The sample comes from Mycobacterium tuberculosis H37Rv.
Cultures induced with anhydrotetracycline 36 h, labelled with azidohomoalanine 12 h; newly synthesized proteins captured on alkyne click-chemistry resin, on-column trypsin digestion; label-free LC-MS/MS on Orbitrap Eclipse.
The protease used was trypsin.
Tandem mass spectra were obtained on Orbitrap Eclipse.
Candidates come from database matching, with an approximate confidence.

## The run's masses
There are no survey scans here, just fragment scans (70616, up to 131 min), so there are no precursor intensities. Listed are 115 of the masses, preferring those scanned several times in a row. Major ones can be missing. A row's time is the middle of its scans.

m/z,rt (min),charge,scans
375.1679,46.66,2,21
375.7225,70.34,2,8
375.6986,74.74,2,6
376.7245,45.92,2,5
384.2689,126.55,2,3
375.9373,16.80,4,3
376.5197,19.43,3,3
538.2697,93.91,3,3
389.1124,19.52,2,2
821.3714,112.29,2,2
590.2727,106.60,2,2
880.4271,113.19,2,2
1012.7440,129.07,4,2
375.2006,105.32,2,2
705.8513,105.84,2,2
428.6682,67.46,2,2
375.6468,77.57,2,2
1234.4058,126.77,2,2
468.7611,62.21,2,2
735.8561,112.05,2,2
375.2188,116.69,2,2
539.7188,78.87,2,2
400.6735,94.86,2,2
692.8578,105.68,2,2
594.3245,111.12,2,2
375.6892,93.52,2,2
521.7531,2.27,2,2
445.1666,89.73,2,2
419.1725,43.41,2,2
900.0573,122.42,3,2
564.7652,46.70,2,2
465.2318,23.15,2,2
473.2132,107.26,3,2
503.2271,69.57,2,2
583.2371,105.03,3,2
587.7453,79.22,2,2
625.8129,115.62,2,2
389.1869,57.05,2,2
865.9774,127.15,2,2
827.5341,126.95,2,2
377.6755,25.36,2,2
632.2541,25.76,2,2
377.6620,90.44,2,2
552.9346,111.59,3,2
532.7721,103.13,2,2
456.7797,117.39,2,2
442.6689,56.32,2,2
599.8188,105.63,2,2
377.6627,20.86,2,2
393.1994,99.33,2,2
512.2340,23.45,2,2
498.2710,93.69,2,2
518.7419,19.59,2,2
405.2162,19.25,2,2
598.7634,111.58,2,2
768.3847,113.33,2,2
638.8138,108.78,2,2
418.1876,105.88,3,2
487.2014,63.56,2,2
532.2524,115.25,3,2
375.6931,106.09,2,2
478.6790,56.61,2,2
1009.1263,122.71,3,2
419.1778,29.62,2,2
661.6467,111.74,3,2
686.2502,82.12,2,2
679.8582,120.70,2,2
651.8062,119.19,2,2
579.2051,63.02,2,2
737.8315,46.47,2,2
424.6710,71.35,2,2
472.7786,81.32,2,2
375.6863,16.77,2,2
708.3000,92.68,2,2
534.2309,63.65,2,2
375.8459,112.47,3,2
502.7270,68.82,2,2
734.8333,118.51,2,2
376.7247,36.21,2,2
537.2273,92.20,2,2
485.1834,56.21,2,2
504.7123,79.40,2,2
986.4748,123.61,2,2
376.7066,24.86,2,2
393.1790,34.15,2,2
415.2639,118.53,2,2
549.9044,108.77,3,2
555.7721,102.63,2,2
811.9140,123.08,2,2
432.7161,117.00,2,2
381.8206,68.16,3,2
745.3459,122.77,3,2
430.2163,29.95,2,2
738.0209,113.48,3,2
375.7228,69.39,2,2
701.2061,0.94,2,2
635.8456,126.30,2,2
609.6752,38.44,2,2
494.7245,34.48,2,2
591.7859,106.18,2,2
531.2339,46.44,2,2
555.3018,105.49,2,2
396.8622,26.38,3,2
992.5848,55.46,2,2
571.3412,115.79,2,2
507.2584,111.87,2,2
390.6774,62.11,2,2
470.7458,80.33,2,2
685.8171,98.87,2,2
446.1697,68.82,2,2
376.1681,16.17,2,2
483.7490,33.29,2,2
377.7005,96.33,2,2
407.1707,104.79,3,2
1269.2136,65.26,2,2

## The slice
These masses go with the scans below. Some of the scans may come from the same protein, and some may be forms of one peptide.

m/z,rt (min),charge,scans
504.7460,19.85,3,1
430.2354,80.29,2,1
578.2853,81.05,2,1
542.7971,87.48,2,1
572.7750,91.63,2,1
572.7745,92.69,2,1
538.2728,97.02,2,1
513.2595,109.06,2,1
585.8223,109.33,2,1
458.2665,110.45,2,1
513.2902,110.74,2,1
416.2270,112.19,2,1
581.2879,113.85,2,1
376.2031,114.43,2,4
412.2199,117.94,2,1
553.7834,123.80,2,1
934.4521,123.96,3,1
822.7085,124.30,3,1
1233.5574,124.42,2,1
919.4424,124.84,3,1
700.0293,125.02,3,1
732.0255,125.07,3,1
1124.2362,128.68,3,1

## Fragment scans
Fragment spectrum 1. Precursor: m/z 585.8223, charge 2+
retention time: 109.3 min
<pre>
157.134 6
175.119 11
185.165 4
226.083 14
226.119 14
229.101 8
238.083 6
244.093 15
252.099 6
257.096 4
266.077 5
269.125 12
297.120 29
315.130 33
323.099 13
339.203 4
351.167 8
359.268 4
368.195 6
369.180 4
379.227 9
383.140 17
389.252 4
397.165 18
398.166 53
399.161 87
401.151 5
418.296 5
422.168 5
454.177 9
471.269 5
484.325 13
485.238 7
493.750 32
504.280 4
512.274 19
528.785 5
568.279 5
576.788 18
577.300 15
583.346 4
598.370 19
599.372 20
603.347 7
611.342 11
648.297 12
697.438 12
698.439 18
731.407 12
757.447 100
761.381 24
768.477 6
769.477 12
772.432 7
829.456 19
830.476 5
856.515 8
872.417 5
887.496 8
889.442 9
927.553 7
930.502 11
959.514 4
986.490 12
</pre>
ID: ENAVPTAELVK 90%
Peak identities: b2-H2O = 226.083; b2 = 244.093; b3-H2O = 297.120; b3 = 315.130; y3 = 359.268; y7++ = 379.227; internal-PTAEL = 512.274; internal-PTAELV = 611.342; y7 = 757.447; y8 = 856.515; y9 = 927.553
Further peaks fit a co-eluting peptide: ALPQLTDEQR (2+), giving y1 = 175.119; y5 = 648.297; y6 = 761.381; y7 = 889.442; y8 = 986.490

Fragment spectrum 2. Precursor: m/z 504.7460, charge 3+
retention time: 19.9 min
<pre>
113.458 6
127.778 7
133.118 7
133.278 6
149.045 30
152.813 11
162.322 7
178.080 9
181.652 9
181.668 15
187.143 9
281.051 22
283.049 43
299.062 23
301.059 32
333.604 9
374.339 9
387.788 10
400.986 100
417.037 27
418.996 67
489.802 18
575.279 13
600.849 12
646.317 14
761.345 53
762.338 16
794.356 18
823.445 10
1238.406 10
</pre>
ID: not identified

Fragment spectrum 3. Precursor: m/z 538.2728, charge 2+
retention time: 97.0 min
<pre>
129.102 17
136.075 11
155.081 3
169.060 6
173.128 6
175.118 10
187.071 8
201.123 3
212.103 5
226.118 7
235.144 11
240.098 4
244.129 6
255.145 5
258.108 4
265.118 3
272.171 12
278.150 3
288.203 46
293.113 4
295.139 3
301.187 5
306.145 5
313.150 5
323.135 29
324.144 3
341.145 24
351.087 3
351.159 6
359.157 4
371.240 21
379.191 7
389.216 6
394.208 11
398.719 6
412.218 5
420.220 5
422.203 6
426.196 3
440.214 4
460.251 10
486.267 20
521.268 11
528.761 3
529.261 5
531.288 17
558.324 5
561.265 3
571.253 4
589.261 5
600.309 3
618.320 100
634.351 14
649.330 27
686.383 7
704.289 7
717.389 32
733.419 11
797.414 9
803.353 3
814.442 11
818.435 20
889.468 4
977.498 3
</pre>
ID: EGATVSAGDLR 99%
Peak identities: b2-H2O = 169.060; internal-TV-CO = 173.128; y1 = 175.118; b2 = 187.071; internal-TV = 201.123; b3-H2O = 240.098; b3 = 258.108; y2 = 288.203; b4-H2O = 341.145; b4 = 359.157; b5-H2O = 440.214; y4 = 460.251; prec-H2O++ = 529.261; y5 = 531.288; y6-H2O = 600.309; y6 = 618.320; y7 = 717.389; y8 = 818.435; y9 = 889.468
Further peaks fit a co-eluting peptide: VYQQSGLGPK (2+), giving y3 = 301.187; y6 = 558.324; y7 = 686.383; y8 = 814.442; y9 = 977.498

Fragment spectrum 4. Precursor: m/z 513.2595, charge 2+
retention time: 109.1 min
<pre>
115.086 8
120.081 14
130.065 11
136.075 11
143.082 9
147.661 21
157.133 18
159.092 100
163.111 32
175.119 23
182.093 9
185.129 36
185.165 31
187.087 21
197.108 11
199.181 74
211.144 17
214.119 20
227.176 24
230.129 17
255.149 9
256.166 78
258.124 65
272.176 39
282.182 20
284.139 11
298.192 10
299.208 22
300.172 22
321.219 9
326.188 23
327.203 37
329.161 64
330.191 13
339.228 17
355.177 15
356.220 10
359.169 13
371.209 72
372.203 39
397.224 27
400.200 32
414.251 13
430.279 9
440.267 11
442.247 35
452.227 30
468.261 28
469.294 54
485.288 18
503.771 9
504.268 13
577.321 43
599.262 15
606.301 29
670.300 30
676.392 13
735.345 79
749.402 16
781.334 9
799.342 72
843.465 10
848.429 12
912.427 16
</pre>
ID: LLEAM[+15.9949]GYGR 99%
Peak identities: immonium Y = 136.075; y1 = 175.119; a2 = 199.181; b2 = 227.176; b3 = 356.220; y4 = 452.227; y5 = 599.262; y6-CH4SO = 606.301; y6 = 670.300; y7-CH4SO = 735.345; y7-H2O = 781.334; y7 = 799.342; y8-CH4SO = 848.429; y8 = 912.427

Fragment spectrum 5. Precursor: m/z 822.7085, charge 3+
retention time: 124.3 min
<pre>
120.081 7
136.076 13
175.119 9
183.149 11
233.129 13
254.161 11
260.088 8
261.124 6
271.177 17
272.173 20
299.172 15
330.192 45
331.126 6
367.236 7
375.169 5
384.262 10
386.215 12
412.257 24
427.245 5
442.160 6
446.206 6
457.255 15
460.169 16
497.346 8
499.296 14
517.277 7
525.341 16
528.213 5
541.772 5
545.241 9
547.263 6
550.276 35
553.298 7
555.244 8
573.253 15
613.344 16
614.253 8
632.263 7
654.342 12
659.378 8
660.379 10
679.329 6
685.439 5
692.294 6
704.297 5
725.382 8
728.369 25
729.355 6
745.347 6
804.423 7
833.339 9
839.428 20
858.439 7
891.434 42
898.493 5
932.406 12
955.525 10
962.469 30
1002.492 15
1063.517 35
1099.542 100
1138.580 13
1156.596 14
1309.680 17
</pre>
ID: SGDAEIMEVGGDELTAYDNLNPR 99%
Peak identities: immonium Y = 136.076; y1 = 175.119; y2-H2O = 254.161; b3 = 260.088; y2 = 272.173; b4 = 331.126; y3 = 386.215; b5-H2O = 442.160; b5 = 460.169; y4 = 499.296; b6-H2O = 555.244; b6 = 573.253; y5 = 613.344; b7 = 704.297; y6 = 728.369; b8 = 833.339; y7 = 891.434; b9 = 932.406; y8 = 962.469; y9 = 1063.517
Further peaks fit a co-eluting peptide: AGGILISGSAAGNSPIPYNATYAATK (3+), giving b4 = 299.172; b5 = 412.257; b6 = 525.341; y5 = 553.298; y7 = 725.382; y8 = 839.428; b12 = 955.525; y9 = 1002.492; y10 = 1099.542; b14 = 1156.596; y12 = 1309.680

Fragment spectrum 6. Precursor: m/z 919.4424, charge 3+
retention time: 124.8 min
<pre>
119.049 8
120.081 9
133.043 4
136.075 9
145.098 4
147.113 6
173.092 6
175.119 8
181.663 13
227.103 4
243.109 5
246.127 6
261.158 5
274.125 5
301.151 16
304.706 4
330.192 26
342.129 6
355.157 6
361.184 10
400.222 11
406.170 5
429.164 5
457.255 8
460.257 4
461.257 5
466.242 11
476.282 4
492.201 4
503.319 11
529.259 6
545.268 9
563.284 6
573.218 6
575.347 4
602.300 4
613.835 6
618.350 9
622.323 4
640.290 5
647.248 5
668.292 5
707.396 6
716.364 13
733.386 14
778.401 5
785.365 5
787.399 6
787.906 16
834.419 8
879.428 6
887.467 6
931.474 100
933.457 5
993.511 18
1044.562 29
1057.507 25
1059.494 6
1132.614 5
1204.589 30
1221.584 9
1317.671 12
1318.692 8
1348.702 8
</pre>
ID: TAQVYGLSETGC[+57.0215]TALC[+57.0215]LPTDDGSIVK 99%
Peak identities: immonium C(cam) = 133.043; immonium Y = 136.075; a2 = 145.098; y1 = 147.113; b2 = 173.092; b3 = 301.151; b4 = 400.222; internal-PTDD = 429.164; y9++ = 466.242; y5 = 503.319; b5-H2O = 545.268; b5 = 563.284; internal-PTDDGS = 573.218; b6-H2O = 602.300; y6 = 618.350; b7-NH3 = 716.364; b7 = 733.386; y8 = 834.419; y9 = 931.474; y10 = 1044.562; y11 = 1204.589; y12 = 1317.671

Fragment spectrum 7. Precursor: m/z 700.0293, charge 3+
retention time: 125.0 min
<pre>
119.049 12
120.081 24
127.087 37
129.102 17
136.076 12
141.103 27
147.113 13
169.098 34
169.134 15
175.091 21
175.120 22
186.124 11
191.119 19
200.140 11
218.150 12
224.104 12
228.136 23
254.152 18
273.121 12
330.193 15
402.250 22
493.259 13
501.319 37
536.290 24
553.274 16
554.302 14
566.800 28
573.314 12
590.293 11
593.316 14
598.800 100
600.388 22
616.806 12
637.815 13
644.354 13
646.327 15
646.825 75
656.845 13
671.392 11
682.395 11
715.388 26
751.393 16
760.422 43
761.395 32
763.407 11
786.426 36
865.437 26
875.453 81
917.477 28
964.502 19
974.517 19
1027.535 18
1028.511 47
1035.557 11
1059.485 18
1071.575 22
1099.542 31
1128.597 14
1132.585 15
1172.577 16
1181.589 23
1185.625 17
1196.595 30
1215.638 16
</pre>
ID: APVFTAGAAPSGPVDC[+57.0215]VVQVR 98%
Peak identities: immonium F = 120.081; a2 = 141.103; b2 = 169.098; y1 = 175.120; internal-GPV = 254.152; y3 = 402.250; y4 = 501.319; y9++ = 536.290; internal-PVFTAG = 573.314; y5 = 600.388; b7 = 644.354; y12++ = 656.845; b8 = 715.388; y6 = 760.422; b9 = 786.426; y7 = 875.453; y8 = 974.517; b12 = 1027.535; y9 = 1071.575; y10 = 1128.597; y11 = 1215.638

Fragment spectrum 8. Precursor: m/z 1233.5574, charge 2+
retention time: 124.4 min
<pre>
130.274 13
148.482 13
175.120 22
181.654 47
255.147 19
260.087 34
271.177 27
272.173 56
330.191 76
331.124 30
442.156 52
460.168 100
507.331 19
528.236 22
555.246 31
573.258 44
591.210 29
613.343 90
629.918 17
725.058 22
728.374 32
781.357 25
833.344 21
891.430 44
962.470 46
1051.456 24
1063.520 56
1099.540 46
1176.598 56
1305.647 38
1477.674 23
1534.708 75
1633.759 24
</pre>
Same neutral mass as scan 5, at another charge and at about the same time. The peaks in common include scan 5's b8, y1, y2, y5, y6, y7, y8 and y9.
ID: SGDAEIMEVGGDELTAYDNLNPR 99%
Peak identities: y1 = 175.120; y2-NH3 = 255.147; b3 = 260.087; y2 = 272.173; b4 = 331.124; b5-H2O = 442.156; b5 = 460.168; b6-H2O = 555.246; b6 = 573.258; y5 = 613.343; y6 = 728.374; b8 = 833.344; y7 = 891.430; y8 = 962.470; y9 = 1063.520; y10 = 1176.598; y11 = 1305.647; y13 = 1477.674; y14 = 1534.708; y15 = 1633.759

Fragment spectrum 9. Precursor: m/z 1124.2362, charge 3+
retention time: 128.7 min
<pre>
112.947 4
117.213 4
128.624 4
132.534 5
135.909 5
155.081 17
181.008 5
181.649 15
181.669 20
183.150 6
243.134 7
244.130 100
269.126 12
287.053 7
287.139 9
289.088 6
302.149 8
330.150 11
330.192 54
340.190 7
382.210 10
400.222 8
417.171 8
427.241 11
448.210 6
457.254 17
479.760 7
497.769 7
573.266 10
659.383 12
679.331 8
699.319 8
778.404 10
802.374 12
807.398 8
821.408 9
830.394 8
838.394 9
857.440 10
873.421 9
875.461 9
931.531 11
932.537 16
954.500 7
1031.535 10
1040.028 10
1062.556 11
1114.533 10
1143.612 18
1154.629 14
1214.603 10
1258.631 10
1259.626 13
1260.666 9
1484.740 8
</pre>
ID: GQTLVLYRPDPAGDEVLGSATIAGASGLSTGGNPGA selected as M+1 60%; alternatively something unlisted 40%
Peak identities: y3 = 244.130; b3-H2O = 269.126; b3 = 287.139; b4-H2O = 382.210; b4 = 400.222; y7 = 573.266; y10 = 830.394; b8 = 931.531; b8 iso1 = 932.537; b10 = 1143.612

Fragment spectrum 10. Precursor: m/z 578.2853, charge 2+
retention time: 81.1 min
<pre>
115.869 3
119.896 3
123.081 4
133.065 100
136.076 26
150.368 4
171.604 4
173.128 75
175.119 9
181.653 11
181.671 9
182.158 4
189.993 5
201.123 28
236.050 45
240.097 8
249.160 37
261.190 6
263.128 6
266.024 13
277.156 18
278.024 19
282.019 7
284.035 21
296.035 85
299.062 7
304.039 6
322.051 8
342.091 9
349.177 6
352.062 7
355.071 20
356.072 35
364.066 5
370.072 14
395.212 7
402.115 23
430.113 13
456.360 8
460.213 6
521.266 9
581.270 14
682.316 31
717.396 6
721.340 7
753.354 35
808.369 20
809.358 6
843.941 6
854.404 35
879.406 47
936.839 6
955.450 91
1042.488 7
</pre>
ID: TVTTATGEGYR 99%
Peak identities: immonium Y = 136.076; a2 = 173.128; y1 = 175.119; b2 = 201.123; y5 = 581.270; y6 = 682.316; y7 = 753.354; y8 = 854.404; y9 = 955.450

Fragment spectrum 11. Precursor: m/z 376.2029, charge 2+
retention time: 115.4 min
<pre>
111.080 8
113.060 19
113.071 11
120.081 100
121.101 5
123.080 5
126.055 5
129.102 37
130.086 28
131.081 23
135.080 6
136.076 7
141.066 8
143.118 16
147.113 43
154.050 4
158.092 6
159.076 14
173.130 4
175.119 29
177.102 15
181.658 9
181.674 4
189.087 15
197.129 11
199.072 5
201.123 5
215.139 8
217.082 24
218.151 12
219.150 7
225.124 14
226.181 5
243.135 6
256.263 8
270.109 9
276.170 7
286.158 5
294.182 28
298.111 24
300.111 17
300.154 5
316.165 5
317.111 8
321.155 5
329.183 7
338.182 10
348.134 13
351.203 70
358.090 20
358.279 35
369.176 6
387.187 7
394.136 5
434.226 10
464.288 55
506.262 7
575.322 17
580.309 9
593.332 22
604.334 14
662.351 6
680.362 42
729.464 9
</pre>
ID: ASELGFK 99%
Peak identities: immonium F = 120.081; y1-H2O = 129.102; y1-NH3 = 130.086; a2 = 131.081; b2-H2O = 141.066; y1 = 147.113; b2 = 159.076; internal-SE-CO = 189.087; internal-SE-H2O = 199.072; internal-EL-CO = 215.139; internal-SE = 217.082; internal-EL-H2O = 225.124; internal-EL = 243.135; b3-H2O = 270.109; y2-H2O = 276.170; y2 = 294.182; internal-ELG = 300.154; y3 = 351.203; internal-SELG = 387.187; y4 = 464.288; y5-H2O = 575.322; y5 = 593.332; y6-H2O = 662.351; y6 = 680.362

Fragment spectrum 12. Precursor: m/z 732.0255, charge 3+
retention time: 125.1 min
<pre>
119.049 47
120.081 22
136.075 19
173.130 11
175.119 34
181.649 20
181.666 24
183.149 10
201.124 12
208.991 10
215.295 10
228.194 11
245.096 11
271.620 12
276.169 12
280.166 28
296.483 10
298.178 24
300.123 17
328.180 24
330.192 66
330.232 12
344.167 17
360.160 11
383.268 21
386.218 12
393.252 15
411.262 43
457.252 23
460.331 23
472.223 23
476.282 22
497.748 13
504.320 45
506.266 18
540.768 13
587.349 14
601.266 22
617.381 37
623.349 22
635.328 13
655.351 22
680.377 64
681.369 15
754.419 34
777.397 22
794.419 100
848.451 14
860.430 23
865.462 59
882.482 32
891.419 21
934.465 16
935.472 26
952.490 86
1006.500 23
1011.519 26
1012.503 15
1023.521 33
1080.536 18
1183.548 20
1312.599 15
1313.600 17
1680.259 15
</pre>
ID: LPSIPM[+15.9949]VQEC[+57.0215]ASANGFTVTR 98%
Peak identities: immonium F = 120.081; internal-SI-CO = 173.130; y1 = 175.119; a2 = 183.149; internal-SI = 201.124; internal-PM[+15.9949] = 245.096; y2 = 276.169; b3-H2O = 280.166; b3 = 298.178; internal-PM[+15.9949]V = 344.167; a4 = 383.268; b4-H2O = 393.252; b4 = 411.262; internal-IPM[+15.9949]V = 457.252; internal-PM[+15.9949]VQ = 472.223; y4 = 476.282; internal-PM[+15.9949]VQE = 601.266; y5 = 623.349; b6 = 655.351; y6 = 680.377; b7 = 754.419; y7-NH3 = 777.397; y7 = 794.419; y8 = 865.462; b8 = 882.482; y9-H2O = 934.465; y9-NH3 = 935.472; y9 = 952.490; y10-NH3 = 1006.500; b9 = 1011.519; y10 = 1023.521; y11 = 1183.548; y12 = 1312.599; y12 iso1 = 1313.600

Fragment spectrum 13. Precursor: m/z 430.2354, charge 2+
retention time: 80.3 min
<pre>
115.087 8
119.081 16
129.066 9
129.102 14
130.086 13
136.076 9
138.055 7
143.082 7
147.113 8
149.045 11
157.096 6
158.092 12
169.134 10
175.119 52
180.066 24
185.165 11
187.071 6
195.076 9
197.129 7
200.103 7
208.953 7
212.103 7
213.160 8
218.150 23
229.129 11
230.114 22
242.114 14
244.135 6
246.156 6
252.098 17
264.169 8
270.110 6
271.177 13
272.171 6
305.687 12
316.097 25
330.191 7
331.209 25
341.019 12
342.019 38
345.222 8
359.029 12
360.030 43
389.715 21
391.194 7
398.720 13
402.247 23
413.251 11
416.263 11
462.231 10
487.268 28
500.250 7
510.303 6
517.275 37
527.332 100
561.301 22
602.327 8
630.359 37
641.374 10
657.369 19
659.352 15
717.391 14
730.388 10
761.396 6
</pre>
ID: TQIN[+0.9840]GVAR 99%
Peak identities: y1-NH3 = 158.092; y1 = 175.119; b2-H2O = 212.103; y2-NH3 = 229.129; b2 = 230.114; y2 = 246.156; y3 = 345.222; y4 = 402.247; y5-NH3 = 500.250; y5 = 517.275; y6 = 630.359

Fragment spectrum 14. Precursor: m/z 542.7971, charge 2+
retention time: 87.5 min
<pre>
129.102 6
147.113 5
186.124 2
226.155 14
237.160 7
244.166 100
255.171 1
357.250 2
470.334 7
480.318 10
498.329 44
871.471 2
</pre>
ID: NVANQQAALR 60%; alternatively something unlisted 40%
Peak identities: a2 = 186.124; y8 = 871.471

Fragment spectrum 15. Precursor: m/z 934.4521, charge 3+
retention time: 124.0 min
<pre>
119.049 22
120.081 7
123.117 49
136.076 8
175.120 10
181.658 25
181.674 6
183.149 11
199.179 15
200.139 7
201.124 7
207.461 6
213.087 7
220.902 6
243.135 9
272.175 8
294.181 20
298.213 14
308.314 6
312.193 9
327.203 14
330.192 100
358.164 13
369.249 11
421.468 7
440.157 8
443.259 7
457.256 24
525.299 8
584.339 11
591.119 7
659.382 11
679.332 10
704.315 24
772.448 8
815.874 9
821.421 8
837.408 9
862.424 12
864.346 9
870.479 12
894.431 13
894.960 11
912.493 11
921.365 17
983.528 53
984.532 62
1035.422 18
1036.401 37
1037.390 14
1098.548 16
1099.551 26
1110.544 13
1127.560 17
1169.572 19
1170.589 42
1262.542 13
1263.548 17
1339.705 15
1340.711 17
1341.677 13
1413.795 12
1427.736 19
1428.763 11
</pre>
ID: LEDINSQLDVPITVNINGC[+57.0215]PNSC[+57.0215]AR selected as M+2 80%; alternatively LEDINSQLDVPITVNIN[+0.9840]GC[+57.0215]PNSC[+57.0215]AR selected as M+1 10%
Peak identities under the best match: y1 = 175.120; b2 = 243.135; b3 = 358.164; y6 = 704.315; y7 = 864.346; y8 = 921.365; y9 = 1035.422; b10-NH3 = 1110.544; b10 = 1127.560; y11 = 1262.542; y11 iso1 = 1263.548

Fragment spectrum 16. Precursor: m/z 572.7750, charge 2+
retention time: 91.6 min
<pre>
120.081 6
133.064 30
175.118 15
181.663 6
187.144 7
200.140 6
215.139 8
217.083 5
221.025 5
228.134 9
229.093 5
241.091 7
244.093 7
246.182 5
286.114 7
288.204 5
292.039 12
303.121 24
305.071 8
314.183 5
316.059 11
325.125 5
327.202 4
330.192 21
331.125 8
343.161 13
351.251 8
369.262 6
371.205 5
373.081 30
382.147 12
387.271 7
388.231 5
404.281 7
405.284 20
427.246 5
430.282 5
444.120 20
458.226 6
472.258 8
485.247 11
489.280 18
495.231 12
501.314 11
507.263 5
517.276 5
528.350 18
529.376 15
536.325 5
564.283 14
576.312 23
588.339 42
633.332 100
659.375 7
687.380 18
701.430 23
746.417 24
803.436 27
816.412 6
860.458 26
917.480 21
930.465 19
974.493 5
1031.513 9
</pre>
ID: C[+39.9949]DGGALSAAALR 70%; alternatively something unlisted 30%
Peak identities: y1 = 175.118; y2 = 288.204; b3 = 316.059; b4 = 373.081; y4 = 430.282; b5 = 444.120; y5 = 501.314; y6 = 588.339; y7 = 701.430

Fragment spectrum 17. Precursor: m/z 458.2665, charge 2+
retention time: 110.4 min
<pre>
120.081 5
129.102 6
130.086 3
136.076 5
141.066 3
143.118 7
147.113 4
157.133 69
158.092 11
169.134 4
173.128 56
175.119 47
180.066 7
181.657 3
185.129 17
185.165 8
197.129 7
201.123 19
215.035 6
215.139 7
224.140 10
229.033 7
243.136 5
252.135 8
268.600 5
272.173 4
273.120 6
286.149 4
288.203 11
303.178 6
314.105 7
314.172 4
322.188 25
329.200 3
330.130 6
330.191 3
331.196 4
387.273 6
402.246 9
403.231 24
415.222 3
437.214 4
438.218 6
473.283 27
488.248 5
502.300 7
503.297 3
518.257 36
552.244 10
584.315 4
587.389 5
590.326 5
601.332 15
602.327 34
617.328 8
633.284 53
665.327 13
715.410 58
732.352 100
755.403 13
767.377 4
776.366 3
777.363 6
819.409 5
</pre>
ID: TVIEAVGAR 99%
Peak identities: y1-NH3 = 158.092; a2 = 173.128; y1 = 175.119; b2 = 201.123; y3-NH3 = 286.149; y3 = 303.178; internal-IEA = 314.172; y4 = 402.246; y5 = 473.283; y6-H2O = 584.315; y6 = 602.327; y7 = 715.410

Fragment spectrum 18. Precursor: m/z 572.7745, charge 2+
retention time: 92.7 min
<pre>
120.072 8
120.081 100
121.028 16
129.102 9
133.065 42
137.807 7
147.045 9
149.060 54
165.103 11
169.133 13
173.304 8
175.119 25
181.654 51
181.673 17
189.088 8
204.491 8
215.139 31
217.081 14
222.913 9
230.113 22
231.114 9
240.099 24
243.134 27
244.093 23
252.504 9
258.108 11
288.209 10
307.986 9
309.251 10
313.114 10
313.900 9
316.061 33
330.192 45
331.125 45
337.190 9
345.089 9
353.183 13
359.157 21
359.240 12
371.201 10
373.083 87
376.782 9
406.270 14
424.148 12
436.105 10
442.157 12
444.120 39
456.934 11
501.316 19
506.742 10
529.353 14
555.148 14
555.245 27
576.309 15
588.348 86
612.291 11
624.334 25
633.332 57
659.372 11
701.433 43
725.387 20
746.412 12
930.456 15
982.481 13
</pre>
ID: C[+39.9949]DGGALSAAALR 70%; alternatively something unlisted 30%
Peak identities: y1 = 175.119; internal-SAA = 230.113; b3 = 316.061; a4 = 345.089; y3 = 359.240; b4 = 373.083; b5 = 444.120; y5 = 501.316; y6 = 588.348; y7 = 701.433

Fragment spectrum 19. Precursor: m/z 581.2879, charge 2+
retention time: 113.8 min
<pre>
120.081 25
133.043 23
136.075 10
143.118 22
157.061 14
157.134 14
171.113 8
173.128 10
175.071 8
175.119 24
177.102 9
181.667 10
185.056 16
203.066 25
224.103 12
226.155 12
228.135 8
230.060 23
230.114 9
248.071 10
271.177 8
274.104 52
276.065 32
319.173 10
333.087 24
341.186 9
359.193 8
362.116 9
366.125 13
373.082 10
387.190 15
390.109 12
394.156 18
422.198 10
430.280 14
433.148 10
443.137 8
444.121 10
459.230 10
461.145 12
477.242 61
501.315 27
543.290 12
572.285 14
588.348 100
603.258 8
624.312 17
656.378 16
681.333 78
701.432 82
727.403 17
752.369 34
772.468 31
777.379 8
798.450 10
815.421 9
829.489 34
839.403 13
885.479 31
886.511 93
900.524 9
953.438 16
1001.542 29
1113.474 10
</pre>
ID: C[+57.0215]DGGALSAAALR 99%
Peak identities: a1 = 133.043; y1 = 175.119; internal-SAA = 230.114; a2 = 248.071; y2-NH3 = 271.177; b2 = 276.065; b3 = 333.087; a4 = 362.116; b4 = 390.109; y4 = 430.280; a5 = 433.148; b5-H2O = 443.137; b5 = 461.145; y5 = 501.315; prec-H2O++ = 572.285; y6 = 588.348; y7 = 701.432; y8 = 772.468; y9 = 829.489; y10 = 886.511; y11 = 1001.542
Further peaks fit a co-eluting peptide: SDAIAGLC[+57.0215]NSAGFGTSGR (3+), giving b2 = 203.066; b3 = 274.104; y3 = 319.173; b4 = 387.190; y5 = 477.242; y6 = 624.312; y7 = 681.333; y8 = 752.369; y9 = 839.403; y10 = 953.438; y11 = 1113.474

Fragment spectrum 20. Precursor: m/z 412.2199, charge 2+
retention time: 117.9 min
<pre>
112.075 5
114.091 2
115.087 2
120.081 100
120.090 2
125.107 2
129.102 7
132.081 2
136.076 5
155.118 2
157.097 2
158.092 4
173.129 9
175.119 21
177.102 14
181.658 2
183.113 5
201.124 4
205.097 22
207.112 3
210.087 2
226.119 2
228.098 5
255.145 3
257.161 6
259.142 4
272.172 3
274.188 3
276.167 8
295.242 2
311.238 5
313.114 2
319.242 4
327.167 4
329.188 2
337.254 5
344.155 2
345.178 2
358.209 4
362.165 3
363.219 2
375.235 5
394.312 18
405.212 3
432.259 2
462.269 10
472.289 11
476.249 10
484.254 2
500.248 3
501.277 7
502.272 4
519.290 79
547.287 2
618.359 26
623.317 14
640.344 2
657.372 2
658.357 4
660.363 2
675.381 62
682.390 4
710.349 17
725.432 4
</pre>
ID: LSFAETR 99%
Peak identities: immonium F = 120.081; y1-NH3 = 158.092; a2 = 173.129; y1 = 175.119; b2-H2O = 183.113; b2 = 201.124; y2-NH3 = 259.142; y2 = 276.167; y3 = 405.212; y4 = 476.249; y5 = 623.317; y6 = 710.349
Further peaks fit a co-eluting peptide: FGVGSTVR (2+), giving b2 = 205.097; y2 = 274.188; y3 = 375.235; y4 = 462.269; y5 = 519.290; y6 = 618.359; y7 = 675.381

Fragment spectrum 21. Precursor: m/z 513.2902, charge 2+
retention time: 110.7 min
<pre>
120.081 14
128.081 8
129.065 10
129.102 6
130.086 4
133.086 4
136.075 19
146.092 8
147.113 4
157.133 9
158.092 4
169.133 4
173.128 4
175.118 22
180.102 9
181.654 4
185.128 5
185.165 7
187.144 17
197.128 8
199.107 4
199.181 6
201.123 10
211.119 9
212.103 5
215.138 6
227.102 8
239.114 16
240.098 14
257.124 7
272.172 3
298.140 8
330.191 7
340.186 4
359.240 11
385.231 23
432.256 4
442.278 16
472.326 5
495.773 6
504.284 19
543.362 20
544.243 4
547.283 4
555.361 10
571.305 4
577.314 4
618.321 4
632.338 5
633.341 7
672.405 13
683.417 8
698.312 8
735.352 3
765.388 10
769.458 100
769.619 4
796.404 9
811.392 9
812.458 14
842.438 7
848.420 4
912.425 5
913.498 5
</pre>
ID: QQPEAIALR 99%
Peak identities: internal-AI-CO = 157.133; y1-NH3 = 158.092; y1 = 175.118; internal-AI = 185.128; internal-PE-CO = 199.107; internal-PE = 227.102; b2-H2O = 239.114; b2-NH3 = 240.098; b2 = 257.124; internal-PEA = 298.140; y3 = 359.240; y7++ = 385.231; y4 = 472.326; prec-H2O++ = 504.284; y5 = 543.362; y6 = 672.405; y7 = 769.458
Further peaks fit a co-eluting peptide: LTEQLPVAR (2+), giving b2 = 215.138; y4 = 442.278; y5 = 555.361; y6 = 683.417; y7 = 812.458

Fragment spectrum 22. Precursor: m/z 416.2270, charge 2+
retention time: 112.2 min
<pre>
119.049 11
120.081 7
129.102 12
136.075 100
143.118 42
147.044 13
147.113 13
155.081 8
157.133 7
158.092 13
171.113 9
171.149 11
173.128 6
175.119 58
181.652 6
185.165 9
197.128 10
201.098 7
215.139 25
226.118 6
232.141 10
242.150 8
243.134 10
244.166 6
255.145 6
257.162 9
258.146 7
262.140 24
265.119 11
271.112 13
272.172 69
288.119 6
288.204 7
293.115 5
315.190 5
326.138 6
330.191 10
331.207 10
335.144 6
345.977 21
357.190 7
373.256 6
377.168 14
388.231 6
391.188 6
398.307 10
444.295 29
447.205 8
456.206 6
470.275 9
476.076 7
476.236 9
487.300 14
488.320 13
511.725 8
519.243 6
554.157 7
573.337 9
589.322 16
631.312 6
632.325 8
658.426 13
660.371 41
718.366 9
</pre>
ID: LELVDDK 90%
Peak identities: y1-H2O = 129.102; y1 = 147.113; a2 = 215.139; b2 = 243.134; y2 = 262.140; y3 = 377.168; y4 = 476.236; y5 = 589.322; y6 = 718.366
Further peaks fit a co-eluting peptide: GLSEAVVR (2+), giving b2 = 171.113; y1 = 175.119; b3 = 258.146; y3 = 373.256; y4 = 444.295; y5 = 573.337; y6 = 660.371

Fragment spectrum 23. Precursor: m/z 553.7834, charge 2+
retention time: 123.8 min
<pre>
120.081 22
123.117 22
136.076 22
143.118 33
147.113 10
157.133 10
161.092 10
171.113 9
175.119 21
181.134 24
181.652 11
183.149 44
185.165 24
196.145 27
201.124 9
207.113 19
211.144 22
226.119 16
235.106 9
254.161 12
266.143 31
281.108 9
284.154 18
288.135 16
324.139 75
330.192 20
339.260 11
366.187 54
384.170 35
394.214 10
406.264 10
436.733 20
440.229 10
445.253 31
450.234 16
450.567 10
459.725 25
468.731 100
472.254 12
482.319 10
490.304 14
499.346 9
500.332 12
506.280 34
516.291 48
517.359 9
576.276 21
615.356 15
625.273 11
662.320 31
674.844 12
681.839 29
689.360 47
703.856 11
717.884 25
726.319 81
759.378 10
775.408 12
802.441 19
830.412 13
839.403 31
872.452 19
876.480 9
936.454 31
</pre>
ID: GIPLTMEM[+15.9949]AK 55%; alternatively GIPLTM[+15.9949]EMAK 40%
Peak identities under the best match: a2 = 143.118; y1 = 147.113; b2 = 171.113; y2-NH3 = 201.124; y8-CH4SO++ = 436.733; y8-H2O++ = 459.725; y8++ = 468.731; y5 = 625.273; y6-CH4SO = 662.320; y6 = 726.319; y7-CH4SO = 775.408; y7 = 839.403; y8-CH4SO = 872.452; y8 = 936.454
Further peaks fit a co-eluting peptide: AYLYGLM[+15.9949]AGGEAGVNR (3+), giving y1 = 175.119; b2 = 235.106; y4 = 445.253; y5 = 516.291; y8 = 759.378; y9 = 830.412

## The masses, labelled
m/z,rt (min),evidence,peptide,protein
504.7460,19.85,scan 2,unlabelled,-
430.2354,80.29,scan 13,TQIN[+0.9840]GVAR,thrS
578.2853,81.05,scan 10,TVTTATGEGYR,fadD14
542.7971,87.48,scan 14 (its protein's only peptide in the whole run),NVANQQAALR (uncertain),"menG, if the peptide is right (rests on one peptide)"
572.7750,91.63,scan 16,C[+39.9949]DGGALSAAALR (uncertain),"sir, if the peptide is right"
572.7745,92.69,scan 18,C[+39.9949]DGGALSAAALR (uncertain),"sir, if the peptide is right"
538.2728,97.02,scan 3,EGATVSAGDLR,fadD14
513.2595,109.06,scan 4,LLEAM[+15.9949]GYGR,mrr
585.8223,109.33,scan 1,ENAVPTAELVK,thrS
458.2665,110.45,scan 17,TVIEAVGAR,idsA2
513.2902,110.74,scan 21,QQPEAIALR,fadD10
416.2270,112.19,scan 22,LELVDDK,thrS
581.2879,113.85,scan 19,C[+57.0215]DGGALSAAALR,sir
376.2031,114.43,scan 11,ASELGFK,Methyltransferase (I6YGE4)
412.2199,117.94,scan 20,LSFAETR,sir
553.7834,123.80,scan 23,GIPLTMEM[+15.9949]AK (site uncertain),mmaA3
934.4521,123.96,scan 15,LEDINSQLDVPITVNINGC[+57.0215]PNSC[+57.0215]AR selected as M+2 (uncertain),sir
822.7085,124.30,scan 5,SGDAEIMEVGGDELTAYDNLNPR,thrS
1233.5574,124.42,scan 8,SGDAEIMEVGGDELTAYDNLNPR,thrS
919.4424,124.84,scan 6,TAQVYGLSETGC[+57.0215]TALC[+57.0215]LPTDDGSIVK,fadD10
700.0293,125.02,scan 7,APVFTAGAAPSGPVDC[+57.0215]VVQVR,mnmA
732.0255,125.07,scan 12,LPSIPM[+15.9949]VQEC[+57.0215]ASANGFTVTR,cmaA1
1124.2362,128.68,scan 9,GQTLVLYRPDPAGDEVLGSATIAGASGLSTGGNPGA selected as M+1 (uncertain),"mnmA, if the peptide is right"

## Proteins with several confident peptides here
- Scans 1, 5, 8, 13 and 22: 4 peptides of Threonine--tRNA ligase (thrS, P9WFT5). These scans cover residues 169-198, 655-662 and 677-687 of its 692 residues.
- Scans 3 and 10: 2 peptides of Long-chain-fatty-acid--CoA ligase FadD13 (fadD14, O53406). These scans cover residues 27-37 and 482-492 of its 543 residues.
- Scans 6 and 21: 2 peptides of Medium/long-chain-fatty-acid--[acyl-carrier-protein] ligase FadD10 (fadD10, P9WQ55). These scans cover residues 26-34 and 313-338 of its 540 residues.
- Scans 15, 19 and 20: 3 peptides of Sulfite reductase [ferredoxin] (sir, P9WJ03). These scans cover residues 100-111, 425-431 and 445-469 of its 555 residues. Scans 16 and 18 may belong here too.